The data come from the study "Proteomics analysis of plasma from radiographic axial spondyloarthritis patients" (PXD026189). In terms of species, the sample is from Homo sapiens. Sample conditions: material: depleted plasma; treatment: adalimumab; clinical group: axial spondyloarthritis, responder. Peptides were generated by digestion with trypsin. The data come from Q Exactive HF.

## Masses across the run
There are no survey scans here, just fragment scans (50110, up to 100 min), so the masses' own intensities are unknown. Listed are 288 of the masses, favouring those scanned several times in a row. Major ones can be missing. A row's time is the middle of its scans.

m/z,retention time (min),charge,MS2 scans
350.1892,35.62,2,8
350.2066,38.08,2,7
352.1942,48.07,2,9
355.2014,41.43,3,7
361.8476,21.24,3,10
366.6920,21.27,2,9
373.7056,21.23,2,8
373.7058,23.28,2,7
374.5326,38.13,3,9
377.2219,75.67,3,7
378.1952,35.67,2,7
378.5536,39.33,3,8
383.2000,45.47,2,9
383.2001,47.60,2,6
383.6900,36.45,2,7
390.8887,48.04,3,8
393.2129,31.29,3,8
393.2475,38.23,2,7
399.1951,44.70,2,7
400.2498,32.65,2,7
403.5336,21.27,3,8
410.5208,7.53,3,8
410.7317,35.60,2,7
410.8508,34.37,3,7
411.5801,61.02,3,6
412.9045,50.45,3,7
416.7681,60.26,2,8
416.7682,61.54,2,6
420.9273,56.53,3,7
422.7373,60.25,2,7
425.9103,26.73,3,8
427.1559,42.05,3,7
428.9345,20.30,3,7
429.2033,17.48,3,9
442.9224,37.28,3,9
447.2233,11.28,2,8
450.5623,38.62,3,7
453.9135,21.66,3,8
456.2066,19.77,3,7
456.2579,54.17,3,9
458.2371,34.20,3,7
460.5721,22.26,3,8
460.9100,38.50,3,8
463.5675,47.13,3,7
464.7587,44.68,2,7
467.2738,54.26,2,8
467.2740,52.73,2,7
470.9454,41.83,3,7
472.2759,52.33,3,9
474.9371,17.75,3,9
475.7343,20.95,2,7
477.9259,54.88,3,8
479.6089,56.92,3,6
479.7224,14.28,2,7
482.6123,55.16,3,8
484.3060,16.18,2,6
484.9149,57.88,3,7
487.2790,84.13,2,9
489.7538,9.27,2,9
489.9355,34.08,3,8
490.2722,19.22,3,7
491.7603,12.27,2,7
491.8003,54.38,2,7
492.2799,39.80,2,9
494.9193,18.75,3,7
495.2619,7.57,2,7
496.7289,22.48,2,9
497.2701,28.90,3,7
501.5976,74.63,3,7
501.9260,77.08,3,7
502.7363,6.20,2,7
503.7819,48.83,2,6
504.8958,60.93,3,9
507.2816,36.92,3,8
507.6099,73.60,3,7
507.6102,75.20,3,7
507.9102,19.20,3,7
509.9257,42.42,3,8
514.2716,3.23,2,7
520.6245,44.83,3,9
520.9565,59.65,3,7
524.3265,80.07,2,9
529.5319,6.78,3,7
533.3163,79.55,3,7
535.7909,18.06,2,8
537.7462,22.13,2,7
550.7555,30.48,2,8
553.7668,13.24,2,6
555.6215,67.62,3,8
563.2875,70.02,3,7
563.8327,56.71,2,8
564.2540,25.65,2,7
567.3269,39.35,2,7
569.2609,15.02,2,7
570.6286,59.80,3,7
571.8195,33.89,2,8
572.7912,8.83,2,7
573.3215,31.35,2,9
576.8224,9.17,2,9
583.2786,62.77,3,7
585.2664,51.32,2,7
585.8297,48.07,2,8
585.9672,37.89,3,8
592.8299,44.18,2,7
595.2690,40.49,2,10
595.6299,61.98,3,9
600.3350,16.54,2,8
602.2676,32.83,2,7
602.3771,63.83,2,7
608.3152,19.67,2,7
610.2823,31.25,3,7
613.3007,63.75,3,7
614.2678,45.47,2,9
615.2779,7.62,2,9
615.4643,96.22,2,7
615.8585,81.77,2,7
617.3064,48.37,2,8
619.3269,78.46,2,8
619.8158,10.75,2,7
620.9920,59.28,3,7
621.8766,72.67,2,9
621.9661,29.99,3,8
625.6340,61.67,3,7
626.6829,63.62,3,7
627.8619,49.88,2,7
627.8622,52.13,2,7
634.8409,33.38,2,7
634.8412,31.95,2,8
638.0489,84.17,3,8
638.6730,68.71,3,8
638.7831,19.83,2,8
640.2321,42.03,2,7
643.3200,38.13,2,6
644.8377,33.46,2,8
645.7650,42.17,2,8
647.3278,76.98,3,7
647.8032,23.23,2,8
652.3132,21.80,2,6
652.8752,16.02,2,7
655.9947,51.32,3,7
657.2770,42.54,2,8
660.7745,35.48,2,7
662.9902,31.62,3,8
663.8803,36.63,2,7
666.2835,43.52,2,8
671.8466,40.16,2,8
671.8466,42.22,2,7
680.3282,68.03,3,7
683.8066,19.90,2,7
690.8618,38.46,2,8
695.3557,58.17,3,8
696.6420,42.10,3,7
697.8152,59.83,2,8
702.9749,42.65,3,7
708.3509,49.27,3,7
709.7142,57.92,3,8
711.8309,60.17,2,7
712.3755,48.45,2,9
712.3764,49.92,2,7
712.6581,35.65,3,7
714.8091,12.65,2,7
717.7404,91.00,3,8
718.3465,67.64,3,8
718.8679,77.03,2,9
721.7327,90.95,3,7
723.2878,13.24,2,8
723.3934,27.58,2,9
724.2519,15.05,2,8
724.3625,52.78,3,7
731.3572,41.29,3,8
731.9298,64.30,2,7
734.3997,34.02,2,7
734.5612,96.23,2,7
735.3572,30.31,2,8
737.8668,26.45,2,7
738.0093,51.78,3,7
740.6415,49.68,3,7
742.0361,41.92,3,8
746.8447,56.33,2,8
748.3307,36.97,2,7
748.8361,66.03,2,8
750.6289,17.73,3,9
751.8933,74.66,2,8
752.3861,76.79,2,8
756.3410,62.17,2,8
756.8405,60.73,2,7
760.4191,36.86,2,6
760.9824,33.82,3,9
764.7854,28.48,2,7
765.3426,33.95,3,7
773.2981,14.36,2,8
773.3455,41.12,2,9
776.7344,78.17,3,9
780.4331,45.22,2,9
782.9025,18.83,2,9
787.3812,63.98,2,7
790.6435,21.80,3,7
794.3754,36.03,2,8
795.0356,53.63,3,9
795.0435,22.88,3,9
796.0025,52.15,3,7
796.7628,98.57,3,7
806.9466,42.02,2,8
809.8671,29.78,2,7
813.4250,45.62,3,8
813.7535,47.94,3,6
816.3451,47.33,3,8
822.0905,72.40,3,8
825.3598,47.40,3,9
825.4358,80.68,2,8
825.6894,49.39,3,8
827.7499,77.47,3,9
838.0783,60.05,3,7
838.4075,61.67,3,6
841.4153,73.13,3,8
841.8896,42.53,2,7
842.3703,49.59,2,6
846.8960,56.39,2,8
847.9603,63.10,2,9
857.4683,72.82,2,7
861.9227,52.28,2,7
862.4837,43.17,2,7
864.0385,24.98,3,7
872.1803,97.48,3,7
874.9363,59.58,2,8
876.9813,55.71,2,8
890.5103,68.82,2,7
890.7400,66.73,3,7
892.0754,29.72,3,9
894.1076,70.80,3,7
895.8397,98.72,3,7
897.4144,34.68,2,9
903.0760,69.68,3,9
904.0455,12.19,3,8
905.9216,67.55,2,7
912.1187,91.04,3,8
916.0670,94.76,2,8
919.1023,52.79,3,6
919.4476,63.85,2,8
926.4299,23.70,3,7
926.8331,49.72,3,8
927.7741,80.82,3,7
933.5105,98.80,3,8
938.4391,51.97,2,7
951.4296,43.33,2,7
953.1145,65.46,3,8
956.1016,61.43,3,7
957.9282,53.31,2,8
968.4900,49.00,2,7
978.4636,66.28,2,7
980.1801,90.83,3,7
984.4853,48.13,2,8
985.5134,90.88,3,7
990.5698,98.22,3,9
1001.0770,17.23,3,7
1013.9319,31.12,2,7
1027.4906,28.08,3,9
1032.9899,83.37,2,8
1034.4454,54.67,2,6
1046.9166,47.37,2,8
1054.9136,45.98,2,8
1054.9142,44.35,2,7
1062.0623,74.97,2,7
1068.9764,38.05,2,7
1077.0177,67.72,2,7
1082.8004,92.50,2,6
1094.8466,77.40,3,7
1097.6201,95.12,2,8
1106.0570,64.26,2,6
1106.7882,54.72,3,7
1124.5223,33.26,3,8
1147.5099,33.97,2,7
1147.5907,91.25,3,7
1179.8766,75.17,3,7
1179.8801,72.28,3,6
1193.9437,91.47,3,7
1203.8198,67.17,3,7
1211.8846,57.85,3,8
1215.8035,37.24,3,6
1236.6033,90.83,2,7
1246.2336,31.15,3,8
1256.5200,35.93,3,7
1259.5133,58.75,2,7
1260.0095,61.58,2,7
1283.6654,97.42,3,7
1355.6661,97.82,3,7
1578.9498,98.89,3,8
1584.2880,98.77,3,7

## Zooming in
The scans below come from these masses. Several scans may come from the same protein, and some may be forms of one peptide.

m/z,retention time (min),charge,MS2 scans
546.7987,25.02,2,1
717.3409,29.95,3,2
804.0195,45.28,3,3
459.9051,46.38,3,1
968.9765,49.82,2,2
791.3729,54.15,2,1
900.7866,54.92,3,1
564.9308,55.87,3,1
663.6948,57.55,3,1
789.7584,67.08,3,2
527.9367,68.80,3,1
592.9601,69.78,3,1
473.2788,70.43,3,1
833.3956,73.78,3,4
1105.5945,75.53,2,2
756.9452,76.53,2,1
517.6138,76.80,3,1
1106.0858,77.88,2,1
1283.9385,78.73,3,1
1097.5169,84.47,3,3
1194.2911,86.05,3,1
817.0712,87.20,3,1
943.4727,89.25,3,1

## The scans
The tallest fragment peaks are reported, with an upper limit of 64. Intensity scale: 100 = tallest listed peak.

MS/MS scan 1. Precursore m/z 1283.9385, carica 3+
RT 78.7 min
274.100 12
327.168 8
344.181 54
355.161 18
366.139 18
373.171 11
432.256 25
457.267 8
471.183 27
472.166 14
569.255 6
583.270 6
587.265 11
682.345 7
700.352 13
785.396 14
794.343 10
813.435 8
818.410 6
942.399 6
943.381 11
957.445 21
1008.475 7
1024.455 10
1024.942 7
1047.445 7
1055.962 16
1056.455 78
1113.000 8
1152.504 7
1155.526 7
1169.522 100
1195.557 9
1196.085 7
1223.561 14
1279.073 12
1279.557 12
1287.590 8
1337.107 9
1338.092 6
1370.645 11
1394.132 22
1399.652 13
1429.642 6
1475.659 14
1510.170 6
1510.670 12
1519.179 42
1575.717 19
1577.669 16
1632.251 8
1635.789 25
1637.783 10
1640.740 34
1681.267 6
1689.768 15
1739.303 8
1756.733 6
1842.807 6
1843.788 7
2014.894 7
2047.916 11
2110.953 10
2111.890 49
Matched peaks:
274.10 b3
355.16 b4-H2O
373.17 b4
432.26 y4
569.26 b6-H2O
587.27 b6
682.35 b7-H2O
700.35 b7
794.34 y7
813.44 b8
818.41 y14^2
957.45 y16^2
1008.48 y9
1155.53 y10
1223.56 y22^2
1279.07 y23-NH3^2
1287.59 y23^2
1337.11 y24^2
1370.65 y12
1394.13 y25^2
1475.66 y26^2
1510.17 y27-H2O^2
1510.67 y27-NH3^2
1519.18 y27^2
1575.72 y28^2
1632.25 y29^2
1635.79 y14
1681.27 y30-NH3^2
1689.77 y30^2
1739.30 y31^2
2014.89 y17
Best candidate: ADSVVDLLSYNVQGSGETTYDHKNTFTLSC[Carbamidomethyl]DGSLR (firm)

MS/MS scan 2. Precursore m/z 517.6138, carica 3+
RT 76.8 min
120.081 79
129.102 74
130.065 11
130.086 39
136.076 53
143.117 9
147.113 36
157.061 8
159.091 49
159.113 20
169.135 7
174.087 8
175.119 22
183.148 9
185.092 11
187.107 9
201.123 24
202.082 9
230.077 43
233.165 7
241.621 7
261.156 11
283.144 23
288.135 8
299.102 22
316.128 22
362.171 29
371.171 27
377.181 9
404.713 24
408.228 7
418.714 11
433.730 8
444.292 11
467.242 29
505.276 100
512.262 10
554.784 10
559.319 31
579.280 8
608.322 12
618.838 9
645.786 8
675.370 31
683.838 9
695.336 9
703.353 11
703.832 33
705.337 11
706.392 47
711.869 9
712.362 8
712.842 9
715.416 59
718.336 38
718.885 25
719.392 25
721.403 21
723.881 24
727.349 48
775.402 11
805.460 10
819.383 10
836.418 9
Matched peaks:
120.08 imm(F)
129.10 y1-H2O
130.09 y1-NH3
147.11 y1
174.09 a2
187.11 y2-NH3
202.08 b2
261.16 y3
362.17 b6^2
408.23 y4
418.71 b7^2
467.24 b8^2
505.28 y5
554.78 y10^2
618.84 y11^2
675.37 y12^2
715.42 y7
718.89 y13^2
719.39 y13^2 M+1
819.38 b7-NH3
836.42 b7
Best candidate: NSLKIEIPLPFGGK with a calcium ion in place of two protons (+37.947 Da); the site is not settled (good)

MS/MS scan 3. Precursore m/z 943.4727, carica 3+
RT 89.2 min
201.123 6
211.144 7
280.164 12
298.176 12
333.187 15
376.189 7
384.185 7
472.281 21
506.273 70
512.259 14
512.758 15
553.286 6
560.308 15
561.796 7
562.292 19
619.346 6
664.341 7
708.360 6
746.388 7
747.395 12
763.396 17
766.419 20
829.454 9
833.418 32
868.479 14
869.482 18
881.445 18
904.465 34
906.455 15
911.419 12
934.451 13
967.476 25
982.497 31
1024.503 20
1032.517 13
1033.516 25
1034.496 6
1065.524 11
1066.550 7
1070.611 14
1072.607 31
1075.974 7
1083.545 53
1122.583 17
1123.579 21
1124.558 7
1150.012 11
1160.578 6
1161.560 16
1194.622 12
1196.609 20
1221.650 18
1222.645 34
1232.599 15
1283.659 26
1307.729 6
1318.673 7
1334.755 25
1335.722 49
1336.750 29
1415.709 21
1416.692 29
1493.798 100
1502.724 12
Matched peaks:
201.12 a2
333.19 y3
376.19 b3
560.31 y5
708.36 y13^2
746.39 y6
747.40 y6 M+1
833.42 y7
904.47 y8
1032.52 y9
1033.52 y9 M+1
1065.52 b9
1160.58 y10
1161.56 y21-NH3^2
1318.67 y12
1415.71 y13
1502.72 y14
Best candidate: IDFLN[Deamidated]NYALFLSPSAQQASWQVSAR as its M+1 isotope (good)

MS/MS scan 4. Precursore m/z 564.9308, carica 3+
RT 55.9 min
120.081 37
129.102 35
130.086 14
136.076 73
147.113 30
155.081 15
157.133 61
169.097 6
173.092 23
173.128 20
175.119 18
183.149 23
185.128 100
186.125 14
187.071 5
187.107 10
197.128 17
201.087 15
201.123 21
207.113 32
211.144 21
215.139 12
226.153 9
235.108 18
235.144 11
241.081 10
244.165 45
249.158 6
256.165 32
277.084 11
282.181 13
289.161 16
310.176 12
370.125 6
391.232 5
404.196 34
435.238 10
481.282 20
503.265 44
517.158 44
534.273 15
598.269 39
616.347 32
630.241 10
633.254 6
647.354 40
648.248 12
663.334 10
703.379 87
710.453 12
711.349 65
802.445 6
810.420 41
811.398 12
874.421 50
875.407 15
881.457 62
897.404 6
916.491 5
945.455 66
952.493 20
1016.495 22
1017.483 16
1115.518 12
Matched peaks:
129.10 y1-H2O
130.09 y1-NH3
147.11 y1
226.15 y2-H2O
241.08 b2-H2O
244.17 y2
370.13 b3-H2O
404.20 y3
503.27 y4
517.16 b4-H2O
616.35 y5
630.24 b5-H2O
648.25 b5
703.38 y6
802.45 y7
916.49 y8
Best candidate: EEEM[Oxidation]LENVSLVC[Carbamidomethyl]PK (firm)

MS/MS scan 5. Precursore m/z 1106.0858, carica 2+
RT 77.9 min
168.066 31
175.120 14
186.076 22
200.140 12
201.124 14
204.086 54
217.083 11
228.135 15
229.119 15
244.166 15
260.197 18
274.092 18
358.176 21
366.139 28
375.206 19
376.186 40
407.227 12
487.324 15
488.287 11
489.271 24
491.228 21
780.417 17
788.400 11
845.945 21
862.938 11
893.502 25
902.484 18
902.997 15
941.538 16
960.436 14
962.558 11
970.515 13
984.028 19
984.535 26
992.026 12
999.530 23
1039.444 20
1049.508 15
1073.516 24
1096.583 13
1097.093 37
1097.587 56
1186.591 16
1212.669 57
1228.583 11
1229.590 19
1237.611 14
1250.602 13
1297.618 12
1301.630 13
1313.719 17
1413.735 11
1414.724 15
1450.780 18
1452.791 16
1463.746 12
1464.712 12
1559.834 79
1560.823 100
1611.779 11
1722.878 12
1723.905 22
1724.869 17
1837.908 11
Matched peaks:
201.12 a2
229.12 b2
260.20 y2
358.18 b3-H2O
376.19 b3
487.32 y4
489.27 b4
780.42 y13^2
862.94 b14^2
992.03 y16^2
1097.09 precursor-H2O^2
1097.59 precursor-NH3^2
1250.60 b10
1559.83 y13
1611.78 b13
1722.88 y14
1724.87 b14
1837.91 b15
Best candidate: Q[Deamidated]VFLYPEKDEPTYILNIK (firm)

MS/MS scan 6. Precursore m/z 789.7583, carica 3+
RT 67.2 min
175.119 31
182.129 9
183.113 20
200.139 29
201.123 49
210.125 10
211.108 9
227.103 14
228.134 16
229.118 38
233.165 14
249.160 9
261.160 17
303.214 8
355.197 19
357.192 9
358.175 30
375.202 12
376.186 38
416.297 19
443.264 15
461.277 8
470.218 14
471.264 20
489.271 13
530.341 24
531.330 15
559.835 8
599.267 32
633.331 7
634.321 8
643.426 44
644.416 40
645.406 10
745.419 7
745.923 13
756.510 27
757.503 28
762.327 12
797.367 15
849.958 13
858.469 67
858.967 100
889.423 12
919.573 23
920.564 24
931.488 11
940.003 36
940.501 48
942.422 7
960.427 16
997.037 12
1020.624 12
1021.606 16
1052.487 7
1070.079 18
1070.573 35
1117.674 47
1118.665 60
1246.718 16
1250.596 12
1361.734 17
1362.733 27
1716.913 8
Matched peaks: nothing assigned
Best candidate: no confident match

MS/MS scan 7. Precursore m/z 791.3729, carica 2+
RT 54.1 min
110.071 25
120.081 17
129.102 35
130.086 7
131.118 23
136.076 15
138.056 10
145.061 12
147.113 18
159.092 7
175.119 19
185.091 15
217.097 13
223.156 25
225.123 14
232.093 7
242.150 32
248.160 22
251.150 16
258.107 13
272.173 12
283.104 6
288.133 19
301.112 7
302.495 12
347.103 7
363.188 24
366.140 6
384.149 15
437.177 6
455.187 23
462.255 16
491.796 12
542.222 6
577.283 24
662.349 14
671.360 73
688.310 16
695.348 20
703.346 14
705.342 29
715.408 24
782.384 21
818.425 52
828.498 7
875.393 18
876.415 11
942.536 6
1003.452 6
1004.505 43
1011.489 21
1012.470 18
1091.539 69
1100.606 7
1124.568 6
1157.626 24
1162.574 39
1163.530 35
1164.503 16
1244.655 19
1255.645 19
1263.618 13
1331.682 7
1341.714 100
Matched peaks:
129.10 y1-H2O
130.09 y1-NH3
145.06 b2
147.11 y1
159.09 imm(W)
232.09 b3
248.16 y2
301.11 b4-H2O
363.19 y3
462.26 y4
577.28 y5
688.31 y6-NH3
705.34 y6
818.43 y7
1004.51 y8
1091.54 y9
1162.57 y10
1263.62 y11
Best candidate: SGSSTASWIQN[Deamidated]VDTK (firm)

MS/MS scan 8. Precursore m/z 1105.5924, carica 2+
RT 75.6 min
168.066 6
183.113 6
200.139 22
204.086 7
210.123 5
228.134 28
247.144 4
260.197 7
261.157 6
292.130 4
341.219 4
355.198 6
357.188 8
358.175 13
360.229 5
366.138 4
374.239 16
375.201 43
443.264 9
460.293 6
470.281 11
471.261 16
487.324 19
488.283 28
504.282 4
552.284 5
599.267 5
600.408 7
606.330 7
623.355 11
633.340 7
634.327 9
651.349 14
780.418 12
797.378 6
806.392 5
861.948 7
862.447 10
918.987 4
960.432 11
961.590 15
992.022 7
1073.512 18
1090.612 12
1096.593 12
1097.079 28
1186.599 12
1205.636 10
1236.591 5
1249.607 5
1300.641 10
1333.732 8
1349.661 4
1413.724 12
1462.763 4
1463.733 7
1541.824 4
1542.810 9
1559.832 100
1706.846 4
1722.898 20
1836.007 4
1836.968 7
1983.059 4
Against scan 5, this peptide measures about 0.99 Da lighter. Shared peaks include scan 5's y2, y4, y13, y13^2, y14 and y16^2. Shifted by that mass: that scan's b2 to 228.13, b3 to 375.20, b4 to 488.28, b10 to 1249.61.
Matched peaks:
200.14 a2
210.12 b2-H2O
228.13 b2
247.14 internal VF
260.20 y2
341.22 internal ILN
355.20 internal PEK
357.19 b3-H2O
358.18 b3-NH3
360.23 internal VFL
374.24 y3
375.20 b3
460.29 a4
470.28 b4-H2O
471.26 b4-NH3
487.32 y4
488.28 b4
504.28 internal YILN
599.27 internal PEKDE
600.41 y5
623.36 a5
633.34 b5-H2O
634.33 b5-NH3
651.35 b5
780.42 y13^2
797.38 b13-NH3^2
861.95 y14^2
862.45 y14^2 M+1
918.99 b15^2
992.02 y16^2
1090.61 y9
1096.59 precursor-H2O^2
1097.08 precursor-NH3^2
1205.64 y10
1249.61 b10
1333.73 y11
1462.76 y12
1541.82 y13-H2O
1542.81 y13-NH3
1559.83 y13
1706.85 b14-NH3
1722.90 y14
1983.06 y16
Best candidate: QVFLYPEKDEPTYILNIK (firm)

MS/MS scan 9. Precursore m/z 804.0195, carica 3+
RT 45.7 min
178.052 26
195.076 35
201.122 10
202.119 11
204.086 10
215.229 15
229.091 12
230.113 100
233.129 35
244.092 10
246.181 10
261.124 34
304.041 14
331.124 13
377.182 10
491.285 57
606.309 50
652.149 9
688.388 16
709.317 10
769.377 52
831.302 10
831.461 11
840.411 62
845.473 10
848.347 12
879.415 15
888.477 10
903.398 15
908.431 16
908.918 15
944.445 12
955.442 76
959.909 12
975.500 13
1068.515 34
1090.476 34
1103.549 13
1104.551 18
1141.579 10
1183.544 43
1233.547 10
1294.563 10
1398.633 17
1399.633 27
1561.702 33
Matched peaks:
202.12 a2
229.09 internal NN
230.11 b2
244.09 internal NE
331.12 internal SQD
377.18 b3
491.29 y4
606.31 y5
769.38 y6
840.41 y7
848.35 b7
955.44 y8
959.91 y16^2
1068.52 y9
1090.48 y18^2
1183.54 y10
1294.56 y11-NH3
1398.63 y12
1399.63 y12 M+1
1561.70 y13
Best candidate: TQFNNNEYSQDLDAYN[Deamidated]TKDK as its M+1 isotope (good)

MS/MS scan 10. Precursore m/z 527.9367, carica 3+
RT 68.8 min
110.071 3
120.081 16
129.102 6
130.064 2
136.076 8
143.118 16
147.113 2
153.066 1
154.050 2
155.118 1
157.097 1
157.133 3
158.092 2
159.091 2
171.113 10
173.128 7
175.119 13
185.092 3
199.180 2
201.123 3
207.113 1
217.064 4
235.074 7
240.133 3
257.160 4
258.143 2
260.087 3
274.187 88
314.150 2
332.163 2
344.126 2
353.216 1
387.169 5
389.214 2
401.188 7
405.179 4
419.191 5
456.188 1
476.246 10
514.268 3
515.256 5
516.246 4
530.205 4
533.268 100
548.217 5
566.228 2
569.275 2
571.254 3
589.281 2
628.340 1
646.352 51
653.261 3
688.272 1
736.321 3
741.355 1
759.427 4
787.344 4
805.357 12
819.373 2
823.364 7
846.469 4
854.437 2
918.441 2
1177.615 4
Matched peaks:
120.08 imm(F)
143.12 a2
157.10 internal PS-CO
158.09 y1-NH3
171.11 b2
173.13 internal SI-CO
175.12 y1
185.09 internal PS
201.12 internal SI
217.06 internal SM[Oxidation]-H2O
235.07 internal SM[Oxidation]
240.13 b3-H2O
257.16 y2-NH3
258.14 b3
260.09 internal GSD
274.19 y2
314.15 internal PSF-H2O
332.16 internal PSF
387.17 b4-H2O
389.21 y3
405.18 b4
419.19 internal PSFS
476.25 y4
515.26 y5-H2O
516.25 y5-NH3
533.27 y5
571.25 b6-H2O
628.34 y6-H2O
646.35 y6
805.36 b8-H2O
823.36 b8
846.47 y8
918.44 b9-H2O
1177.62 y11
Best candidate: AVSM[Oxidation]PSFSILGSDVR (firm)

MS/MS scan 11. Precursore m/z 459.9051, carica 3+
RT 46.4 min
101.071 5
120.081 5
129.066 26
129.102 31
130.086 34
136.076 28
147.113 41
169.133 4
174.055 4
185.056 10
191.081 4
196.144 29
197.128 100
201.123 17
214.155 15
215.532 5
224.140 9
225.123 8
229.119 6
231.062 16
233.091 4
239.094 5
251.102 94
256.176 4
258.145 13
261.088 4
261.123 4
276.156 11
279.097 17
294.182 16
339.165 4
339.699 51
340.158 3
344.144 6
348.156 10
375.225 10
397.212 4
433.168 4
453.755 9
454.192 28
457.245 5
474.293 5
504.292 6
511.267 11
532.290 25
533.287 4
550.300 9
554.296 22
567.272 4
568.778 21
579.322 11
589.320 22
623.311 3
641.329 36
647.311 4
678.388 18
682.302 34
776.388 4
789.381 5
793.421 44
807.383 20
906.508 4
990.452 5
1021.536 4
Matched peaks:
101.07 a1
120.08 imm(F)
129.10 y1-H2O
130.09 y1-NH3
147.11 y1
214.16 a2
224.14 b2-H2O
225.12 b2-NH3
258.15 y2-H2O
276.16 y2
339.17 b3-H2O
339.70 y5^2
344.14 internal IDD
397.21 y6^2
453.76 y7^2
454.19 b4-H2O
511.27 y8^2
532.29 internal VRFQ[Deamidated]
567.27 b5-H2O
568.78 y9^2
579.32 y4
678.39 y5
682.30 b6-H2O
776.39 y6-NH3
793.42 y6
906.51 y7
1021.54 y8
Best candidate: QIDDIDVRFQ[Deamidated]K (firm)

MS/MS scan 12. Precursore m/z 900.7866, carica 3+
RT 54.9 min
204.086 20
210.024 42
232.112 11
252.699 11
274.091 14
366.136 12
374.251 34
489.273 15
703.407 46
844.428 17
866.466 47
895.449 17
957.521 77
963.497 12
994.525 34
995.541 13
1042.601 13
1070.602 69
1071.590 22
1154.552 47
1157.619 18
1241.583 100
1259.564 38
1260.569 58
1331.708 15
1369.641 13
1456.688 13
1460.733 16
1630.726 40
Matched peaks:
374.25 y3
489.27 y4
703.41 y6
844.43 b8
866.47 y7
957.52 b9
994.53 y8
1042.60 a10
1070.60 b10
1154.55 y9
1157.62 b11
1241.58 y10
1331.71 b13
1369.64 y11
1456.69 y12
1630.73 y14
Best candidate: GMTRPLSTLISSSQSC[Carbamidomethyl]QYTLDAKR (firm)

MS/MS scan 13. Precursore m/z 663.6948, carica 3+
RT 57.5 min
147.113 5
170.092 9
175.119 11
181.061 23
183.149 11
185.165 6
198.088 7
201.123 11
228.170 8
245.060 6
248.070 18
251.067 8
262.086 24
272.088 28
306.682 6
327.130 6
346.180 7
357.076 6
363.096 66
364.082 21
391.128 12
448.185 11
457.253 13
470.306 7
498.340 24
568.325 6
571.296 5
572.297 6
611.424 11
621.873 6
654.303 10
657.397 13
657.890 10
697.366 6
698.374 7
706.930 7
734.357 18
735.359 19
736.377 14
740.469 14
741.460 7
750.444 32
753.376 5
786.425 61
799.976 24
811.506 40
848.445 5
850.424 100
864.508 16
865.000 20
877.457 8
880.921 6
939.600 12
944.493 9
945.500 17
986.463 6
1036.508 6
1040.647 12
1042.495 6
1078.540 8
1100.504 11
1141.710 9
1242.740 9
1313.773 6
Matched peaks:
175.12 y1
198.09 b2-CH4SO
245.06 b2-NH3
262.09 b2
327.13 b3-CH4SO
391.13 b3
470.31 y8^2
498.34 y4
611.42 y5
621.87 y11^2
657.40 y12^2
706.93 y13^2
740.47 y6
750.44 y14^2
799.98 y15^2
811.51 y7
864.51 y16^2
939.60 y8
1040.65 y9
1141.71 y10
1242.74 y11
1313.77 y12
Best candidate: NM[Oxidation]EVSVATTTKAQ[Deamidated]IPILR (firm)

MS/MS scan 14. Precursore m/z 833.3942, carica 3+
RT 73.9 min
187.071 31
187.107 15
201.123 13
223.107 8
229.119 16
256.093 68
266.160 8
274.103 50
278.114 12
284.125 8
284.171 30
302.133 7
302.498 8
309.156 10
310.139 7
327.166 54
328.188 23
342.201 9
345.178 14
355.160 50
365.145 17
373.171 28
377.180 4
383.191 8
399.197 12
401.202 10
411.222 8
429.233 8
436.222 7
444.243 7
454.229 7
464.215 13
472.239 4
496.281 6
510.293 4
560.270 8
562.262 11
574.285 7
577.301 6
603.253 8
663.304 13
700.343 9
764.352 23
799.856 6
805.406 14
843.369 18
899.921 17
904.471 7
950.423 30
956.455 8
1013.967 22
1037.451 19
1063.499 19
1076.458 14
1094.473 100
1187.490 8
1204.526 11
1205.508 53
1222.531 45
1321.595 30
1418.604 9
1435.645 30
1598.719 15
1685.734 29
Relative to scan 1, the neutral mass is about 1351.63 Da lighter. Shared peaks include that scan's b3, b4 and b7. Moved by the same mass, divided by the ion's charge: scan 1's y26^2 to 799.86 (y14^2 here), y27^2 to 843.37 (y15^2 here), y28^2 to 899.92 (y16^2 here), y29^2 to 956.46 (y17^2 here), y30^2 to 1013.97 (y18^2 here).
Matched peaks:
187.07 b2
187.11 internal SV
201.12 internal LS
229.12 internal DL
256.09 b3-H2O
266.16 y2-H2O
274.10 b3
278.11 internal YN
284.13 internal DSV-H2O
284.17 y2
302.13 internal DSV
328.19 internal VDL
342.20 internal DLL
345.18 a4
355.16 b4-H2O
365.15 internal SYN
373.17 b4
377.18 internal YNV
399.20 y3
401.20 internal DSVV
429.23 internal DLLS
444.24 a5
454.23 b5-H2O
464.22 internal SYNV
472.24 b5
562.26 y4
603.25 y11-NH3^2
663.30 y5
700.34 b7
764.35 y6
799.86 y14^2
843.37 y15^2
899.92 y16^2
950.42 y8
956.46 y17^2
1013.97 y18^2
1037.45 y9
1063.50 y19^2
1076.46 y10-H2O
1094.47 y10
1204.53 y11-H2O
1205.51 y11-NH3
1222.53 y11
1321.60 y12
1418.60 y13-NH3
1435.65 y13
1598.72 y14
1685.73 y15
Best candidate: ADSVVDLLSYNVQGSGETTYDHK (firm)

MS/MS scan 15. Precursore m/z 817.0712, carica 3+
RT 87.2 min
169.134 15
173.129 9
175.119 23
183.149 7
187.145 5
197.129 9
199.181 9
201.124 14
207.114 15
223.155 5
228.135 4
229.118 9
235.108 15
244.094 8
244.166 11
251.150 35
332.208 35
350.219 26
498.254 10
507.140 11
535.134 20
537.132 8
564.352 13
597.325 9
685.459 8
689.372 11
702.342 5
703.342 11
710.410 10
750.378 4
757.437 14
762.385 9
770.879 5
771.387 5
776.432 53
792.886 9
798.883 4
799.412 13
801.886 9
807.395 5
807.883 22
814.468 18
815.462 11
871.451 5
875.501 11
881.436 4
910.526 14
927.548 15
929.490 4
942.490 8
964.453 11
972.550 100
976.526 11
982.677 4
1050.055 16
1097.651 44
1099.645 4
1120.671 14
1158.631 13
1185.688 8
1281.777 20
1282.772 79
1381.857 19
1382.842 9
Matched peaks:
175.12 y1
187.15 a2
197.13 b2-H2O
564.35 y4
776.43 y6
875.50 y7
972.55 y8
1158.63 y9
Best candidate: TIDQ[Deamidated]M[Oxidation]LNSELQ[Deamidated]WPVPDIYLR (speculative) or TIDQ[Deamidated]M[Oxidation]LN[Deamidated]SELQWPVPDIYLR (speculative) or TIDQM[Oxidation]LN[Deamidated]SELQ[Deamidated]WPVPDIYLR (speculative) or TIDQM[Oxidation]LN[Deamidated]SELQWPVPDIYLR as its M+1 isotope (speculative)

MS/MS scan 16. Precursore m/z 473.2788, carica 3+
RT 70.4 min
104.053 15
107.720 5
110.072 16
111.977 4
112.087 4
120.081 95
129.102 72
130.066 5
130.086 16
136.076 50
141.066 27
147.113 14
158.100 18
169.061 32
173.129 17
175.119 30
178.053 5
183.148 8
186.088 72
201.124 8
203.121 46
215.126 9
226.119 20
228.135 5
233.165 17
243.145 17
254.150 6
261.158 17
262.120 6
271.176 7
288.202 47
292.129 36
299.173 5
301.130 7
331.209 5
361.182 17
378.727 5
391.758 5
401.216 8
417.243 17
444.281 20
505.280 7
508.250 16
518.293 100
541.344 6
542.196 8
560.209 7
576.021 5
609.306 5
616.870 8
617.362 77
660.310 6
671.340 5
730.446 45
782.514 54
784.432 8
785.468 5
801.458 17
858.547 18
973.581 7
Matched peaks:
112.09 imm(R-NH3)
120.08 imm(F)
169.06 b2-NH3
173.13 internal VT-CO
175.12 y1
186.09 b2
201.12 internal VT
228.14 internal NL
233.17 internal LF-CO
243.15 internal NK
261.16 internal LF
262.12 internal FN
271.18 a3
288.20 y2
299.17 b3
417.24 y3
518.29 y4
616.87 y10^2
617.36 y5
730.45 y6
784.43 b7-NH3
801.46 b7
858.55 y7
Best candidate: ANLFNKLVTELR (firm)

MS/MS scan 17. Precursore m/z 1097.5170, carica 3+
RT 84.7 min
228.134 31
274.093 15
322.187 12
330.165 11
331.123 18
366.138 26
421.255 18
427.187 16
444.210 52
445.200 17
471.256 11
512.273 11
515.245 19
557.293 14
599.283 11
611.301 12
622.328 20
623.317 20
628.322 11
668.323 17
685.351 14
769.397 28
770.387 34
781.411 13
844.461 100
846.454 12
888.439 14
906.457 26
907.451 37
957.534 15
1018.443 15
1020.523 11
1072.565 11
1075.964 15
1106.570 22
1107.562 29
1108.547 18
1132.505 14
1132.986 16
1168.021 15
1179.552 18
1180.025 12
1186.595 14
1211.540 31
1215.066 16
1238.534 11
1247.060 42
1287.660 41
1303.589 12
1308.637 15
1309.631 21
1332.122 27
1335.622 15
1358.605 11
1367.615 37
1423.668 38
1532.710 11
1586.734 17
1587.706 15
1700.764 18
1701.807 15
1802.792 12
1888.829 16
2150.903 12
Matched peaks:
228.13 b2
322.19 y2
330.17 internal TDI
331.12 internal NTD
421.26 y3
427.19 b4-NH3
444.21 b4
557.29 b5
611.30 b6-NH3
623.32 y5
628.32 b6
668.32 b7-NH3
685.35 b7
770.39 y6
781.41 b8-NH3
907.45 y7
1018.44 y17^2
1020.52 y8
1075.96 y18^2
1107.56 y9
1132.51 y19^2
1168.02 y20^2
1211.54 y21^2
1238.53 y22-NH3^2
1247.06 y22^2
1303.59 y23^2
1309.63 y11
1332.12 y24^2
1335.62 y25-CH4SO^2
1358.61 y25-H2O^2
1367.62 y25^2
1423.67 y12
1586.73 y13
1700.76 y14
1888.83 y16
2150.90 y18
Best candidate: LNTDIAGLASAIDM[Oxidation]STNYNSDSLHFSN[Deamidated]VFR (good)

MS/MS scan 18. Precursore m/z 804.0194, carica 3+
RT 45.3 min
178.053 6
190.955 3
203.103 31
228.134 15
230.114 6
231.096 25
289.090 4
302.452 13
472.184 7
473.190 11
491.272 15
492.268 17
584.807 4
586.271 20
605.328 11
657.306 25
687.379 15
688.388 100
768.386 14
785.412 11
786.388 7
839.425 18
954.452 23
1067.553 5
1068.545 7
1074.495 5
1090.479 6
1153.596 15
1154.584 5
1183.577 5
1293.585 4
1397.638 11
Matched peaks:
230.11 b2
605.33 y5
768.39 y6
839.43 y7
954.45 y8
1067.55 y9
1090.48 y18^2
1293.59 y11-NH3
1397.64 y12
Best candidate: TQFN[Deamidated]NNEYSQDLDAYNTKDK as its M+1 isotope (tentative) or TQ[Deamidated]FN[Deamidated]NNEYSQDLDAYNTKDK (speculative) or TQ[Deamidated]FNNN[Deamidated]EYSQDLDAYNTKDK (speculative) or TQ[Deamidated]FNNNEYSQDLDAYNTKDK as its M+1 isotope (speculative)

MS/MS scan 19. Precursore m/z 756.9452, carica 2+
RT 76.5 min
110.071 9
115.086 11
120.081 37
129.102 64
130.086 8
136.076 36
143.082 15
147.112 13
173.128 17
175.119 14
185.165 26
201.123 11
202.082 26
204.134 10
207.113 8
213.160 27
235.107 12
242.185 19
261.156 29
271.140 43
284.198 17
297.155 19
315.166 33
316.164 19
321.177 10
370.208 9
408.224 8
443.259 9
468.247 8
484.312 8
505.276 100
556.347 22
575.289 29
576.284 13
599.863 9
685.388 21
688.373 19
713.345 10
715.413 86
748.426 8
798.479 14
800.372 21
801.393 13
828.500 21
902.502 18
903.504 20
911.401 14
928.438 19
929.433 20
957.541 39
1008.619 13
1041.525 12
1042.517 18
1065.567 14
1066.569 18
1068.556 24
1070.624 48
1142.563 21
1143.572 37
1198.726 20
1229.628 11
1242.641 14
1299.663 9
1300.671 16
Relative to scan 2, this peptide measures about 37.94 Da lighter. The peaks in common include that scan's b2, y1, y3, y4, y5 and y7. Shifted by that mass, divided by the ion's charge: scan 2's b7 to 798.48, y11^2 to 599.86.
Matched peaks:
120.08 imm(F)
129.10 y1-H2O
130.09 y1-NH3
147.11 y1
173.13 internal SL-CO
201.12 internal SL
202.08 b2
204.13 y2
242.19 internal LK
261.16 y3
297.16 b3-H2O
315.17 b3
408.22 y4
443.26 b4
484.31 internal LKIE
505.28 y5
556.35 b5
599.86 y11^2
685.39 b6
715.41 y7
748.43 precursor-NH3^2
798.48 b7
828.50 y8
957.54 y9
1070.62 y10
1198.73 y11
Best candidate: NSLKIEIPLPFGGK (firm)

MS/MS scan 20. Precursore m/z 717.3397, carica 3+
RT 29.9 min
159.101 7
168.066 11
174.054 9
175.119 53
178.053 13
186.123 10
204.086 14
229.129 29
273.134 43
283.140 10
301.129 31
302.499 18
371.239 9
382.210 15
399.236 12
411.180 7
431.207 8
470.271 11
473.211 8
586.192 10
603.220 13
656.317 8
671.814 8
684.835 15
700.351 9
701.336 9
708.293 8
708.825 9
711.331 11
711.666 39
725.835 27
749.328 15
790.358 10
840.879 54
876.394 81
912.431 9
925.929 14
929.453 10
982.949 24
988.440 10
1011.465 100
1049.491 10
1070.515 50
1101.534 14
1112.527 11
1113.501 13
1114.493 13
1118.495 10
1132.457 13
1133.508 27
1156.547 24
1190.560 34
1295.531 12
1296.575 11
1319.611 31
Matched peaks:
175.12 y1
186.12 b2
283.14 b3-NH3
371.24 a4
382.21 b4-NH3
399.24 b4
470.27 b5
700.35 b7
711.33 precursor-H2O^3
711.67 precursor-NH3^3
725.84 y12^2
749.33 y6
790.36 y13^2
840.88 y14^2
876.39 y15^2
925.93 y16^2
982.95 y17^2
988.44 b18^2
1011.47 y18^2
1132.46 y9-NH3
Best candidate: KGNVATEISTERDLGQ[Deamidated]C[Carbamidomethyl]DR (good)

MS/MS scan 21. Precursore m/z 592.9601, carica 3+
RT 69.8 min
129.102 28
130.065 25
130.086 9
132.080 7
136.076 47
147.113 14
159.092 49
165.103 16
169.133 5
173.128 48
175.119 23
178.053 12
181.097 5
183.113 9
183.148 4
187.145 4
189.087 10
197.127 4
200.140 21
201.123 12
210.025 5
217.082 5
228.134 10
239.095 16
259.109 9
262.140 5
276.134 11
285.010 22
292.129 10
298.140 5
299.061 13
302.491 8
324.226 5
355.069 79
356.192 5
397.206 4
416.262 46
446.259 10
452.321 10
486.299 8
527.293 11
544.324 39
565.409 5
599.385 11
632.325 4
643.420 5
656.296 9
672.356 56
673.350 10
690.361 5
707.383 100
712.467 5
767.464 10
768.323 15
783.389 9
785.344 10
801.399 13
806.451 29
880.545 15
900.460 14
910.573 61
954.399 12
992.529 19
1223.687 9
Matched peaks:
136.08 imm(Y)
159.09 imm(W)
175.12 y1
200.14 a2
228.13 b2
292.13 internal YQ
356.19 b3
416.26 y4
527.29 y5-NH3
544.32 y5
656.30 b6
690.36 y6-NH3
707.38 y6
768.32 b7-NH3
785.34 b7
806.45 y7
954.40 b8-NH3
992.53 y8
Best candidate: NLQNN[Deamidated]AEWVYQGAIR (tentative) or NLQN[Deamidated]NAEWVYQGAIR (tentative)
Localization is not certain.

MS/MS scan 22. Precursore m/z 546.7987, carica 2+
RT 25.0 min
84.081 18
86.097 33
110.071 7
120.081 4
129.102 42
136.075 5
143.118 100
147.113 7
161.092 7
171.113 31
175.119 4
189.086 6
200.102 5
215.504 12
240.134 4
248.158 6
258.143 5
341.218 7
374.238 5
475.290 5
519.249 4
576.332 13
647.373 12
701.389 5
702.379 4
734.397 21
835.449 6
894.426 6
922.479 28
Matched peaks:
84.08 imm(K-NH3)
86.10 imm(L/I)
129.10 y1-H2O
143.12 a2
147.11 y1
161.09 internal ST-CO
171.11 b2
189.09 internal ST
240.13 b3-H2O
258.14 b3
374.24 y3
475.29 y4
576.33 y5
647.37 y6
734.40 y7
835.45 y8
922.48 y9
Best candidate: GISTSATTNLK (firm)

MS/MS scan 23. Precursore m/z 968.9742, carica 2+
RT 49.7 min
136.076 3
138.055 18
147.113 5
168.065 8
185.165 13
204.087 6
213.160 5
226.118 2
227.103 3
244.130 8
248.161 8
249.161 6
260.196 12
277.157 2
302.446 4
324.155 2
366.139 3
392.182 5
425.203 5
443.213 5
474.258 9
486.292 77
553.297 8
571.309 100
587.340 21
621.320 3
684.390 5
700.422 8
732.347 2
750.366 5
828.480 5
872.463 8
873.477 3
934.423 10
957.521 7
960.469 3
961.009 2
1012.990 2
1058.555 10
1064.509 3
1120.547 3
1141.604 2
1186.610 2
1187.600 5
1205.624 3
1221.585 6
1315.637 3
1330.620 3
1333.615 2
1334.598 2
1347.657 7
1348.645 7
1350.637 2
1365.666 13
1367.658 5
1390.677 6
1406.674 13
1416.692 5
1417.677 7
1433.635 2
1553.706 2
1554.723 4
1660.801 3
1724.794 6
Matched peaks:
147.11 y1
185.17 a2
213.16 b2
260.20 y2
486.29 y4
587.34 y5
700.42 y6
732.35 b7
828.48 y7
957.52 y8
960.47 precursor-NH3^2
1141.60 y10-CH4SO
1187.60 y10-H2O
1205.62 y10
1315.64 y11-H2O
1390.68 y12
1433.64 b13-H2O
1553.71 y13
1554.72 y13 M+1
1724.79 y15
Best candidate: VIGNM[Dioxidation]GQTM[Oxidation]EQLTPELK (good)

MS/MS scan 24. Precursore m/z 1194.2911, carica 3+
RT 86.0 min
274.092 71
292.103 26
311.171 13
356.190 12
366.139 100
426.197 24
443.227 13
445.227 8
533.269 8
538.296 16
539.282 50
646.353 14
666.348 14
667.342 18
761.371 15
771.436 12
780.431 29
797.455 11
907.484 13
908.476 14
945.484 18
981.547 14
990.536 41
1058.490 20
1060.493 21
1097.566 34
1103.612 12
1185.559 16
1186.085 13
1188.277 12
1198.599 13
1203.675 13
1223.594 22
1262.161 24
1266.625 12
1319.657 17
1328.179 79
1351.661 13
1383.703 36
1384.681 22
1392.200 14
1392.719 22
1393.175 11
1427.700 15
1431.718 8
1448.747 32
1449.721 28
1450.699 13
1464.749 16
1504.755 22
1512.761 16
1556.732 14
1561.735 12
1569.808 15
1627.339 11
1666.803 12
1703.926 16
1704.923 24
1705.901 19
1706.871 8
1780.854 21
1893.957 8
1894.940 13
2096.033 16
Matched peaks:
311.17 b3-H2O
356.19 internal NLQ
426.20 b4-NH3
443.23 b4
533.27 y5
538.30 b5-H2O
539.28 b5-NH3
646.35 y6
666.35 b6-H2O
667.34 b6-NH3
761.37 y7
780.43 b7-NH3
797.46 b7
907.48 b8-H2O
908.48 b8-NH3
945.48 y9
1188.28 precursor-NH3^3
1223.59 y11
1319.66 y24-NH3^2
1328.18 y24^2
1351.66 y12
1383.70 y25-NH3^2
1392.20 y25^2
1448.75 y26^2
1464.75 y13
1512.76 y27^2
1666.80 y15
1780.85 y16
1893.96 y17
2096.03 y19
Best candidate: QTVNLQLQPYSLVTTLNSDLKYN[Deamidated]ALDLTNNGK as its M+1 isotope (good)

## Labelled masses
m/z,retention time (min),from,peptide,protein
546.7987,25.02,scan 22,GISTSATTNLK,APOB
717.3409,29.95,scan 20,KGNVATEISTERDLGQ[Deamidated]C[Carbamidomethyl]DR,APOB
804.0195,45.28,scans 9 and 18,TQFNNNEYSQDLDAYN[Deamidated]TKDK as its M+1 isotope,APOB
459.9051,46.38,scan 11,QIDDIDVRFQ[Deamidated]K,APOB
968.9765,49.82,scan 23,VIGNM[Dioxidation]GQTM[Oxidation]EQLTPELK,APOB
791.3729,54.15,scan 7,SGSSTASWIQN[Deamidated]VDTK,APOB
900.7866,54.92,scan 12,GMTRPLSTLISSSQSC[Carbamidomethyl]QYTLDAKR,APOB
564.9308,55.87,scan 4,EEEM[Oxidation]LENVSLVC[Carbamidomethyl]PK,APOB
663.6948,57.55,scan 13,NM[Oxidation]EVSVATTTKAQ[Deamidated]IPILR,APOB
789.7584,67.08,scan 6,unknown,-
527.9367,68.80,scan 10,AVSM[Oxidation]PSFSILGSDVR,APOB
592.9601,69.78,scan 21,NLQNN[Deamidated]AEWVYQGAIR (site uncertain),APOB
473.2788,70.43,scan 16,ANLFNKLVTELR,APOB
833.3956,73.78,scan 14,ADSVVDLLSYNVQGSGETTYDHK,APOB
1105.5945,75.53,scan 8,QVFLYPEKDEPTYILNIK,APOB
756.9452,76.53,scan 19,NSLKIEIPLPFGGK,APOB
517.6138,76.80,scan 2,"NSLKIEIPLPFGGK and a calcium ion in place of two protons (+37.947 Da), position not fixed by the fragments",APOB
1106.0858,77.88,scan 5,Q[Deamidated]VFLYPEKDEPTYILNIK,APOB
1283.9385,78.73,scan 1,ADSVVDLLSYNVQGSGETTYDHKNTFTLSC[Carbamidomethyl]DGSLR,APOB
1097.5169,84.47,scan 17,LNTDIAGLASAIDM[Oxidation]STNYNSDSLHFSN[Deamidated]VFR,APOB
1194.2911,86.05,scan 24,QTVNLQLQPYSLVTTLNSDLKYN[Deamidated]ALDLTNNGK as its M+1 isotope,APOB
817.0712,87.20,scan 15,TIDQ[Deamidated]M[Oxidation]LNSELQ[Deamidated]WPVPDIYLR (modification uncertain),APOB
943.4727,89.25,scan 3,IDFLN[Deamidated]NYALFLSPSAQQASWQVSAR as its M+1 isotope,APOB

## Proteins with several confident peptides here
- Scans 1, 2, 3, 4, 5, 7, 8, 9, 10, 11, 12, 13, 14, 15, 16, 17, 19, 20, 21, 22, 23 and 24: 20 peptides of Apolipoprotein B-100 (APOB, P04114). These scans cover residues 28-41, 140-157, 196-214, 230-253, 345-356, 491-507, 1292-1305, 1393-1427, 1651-1661, 1782-1813, 1868-1897, 1985-2004, 2241-2255, 2675-2694, 3068-3092, 3277-3291, 3420-3437 and 4107-4132 of its 4563 residues. Scan 18 may belong here too.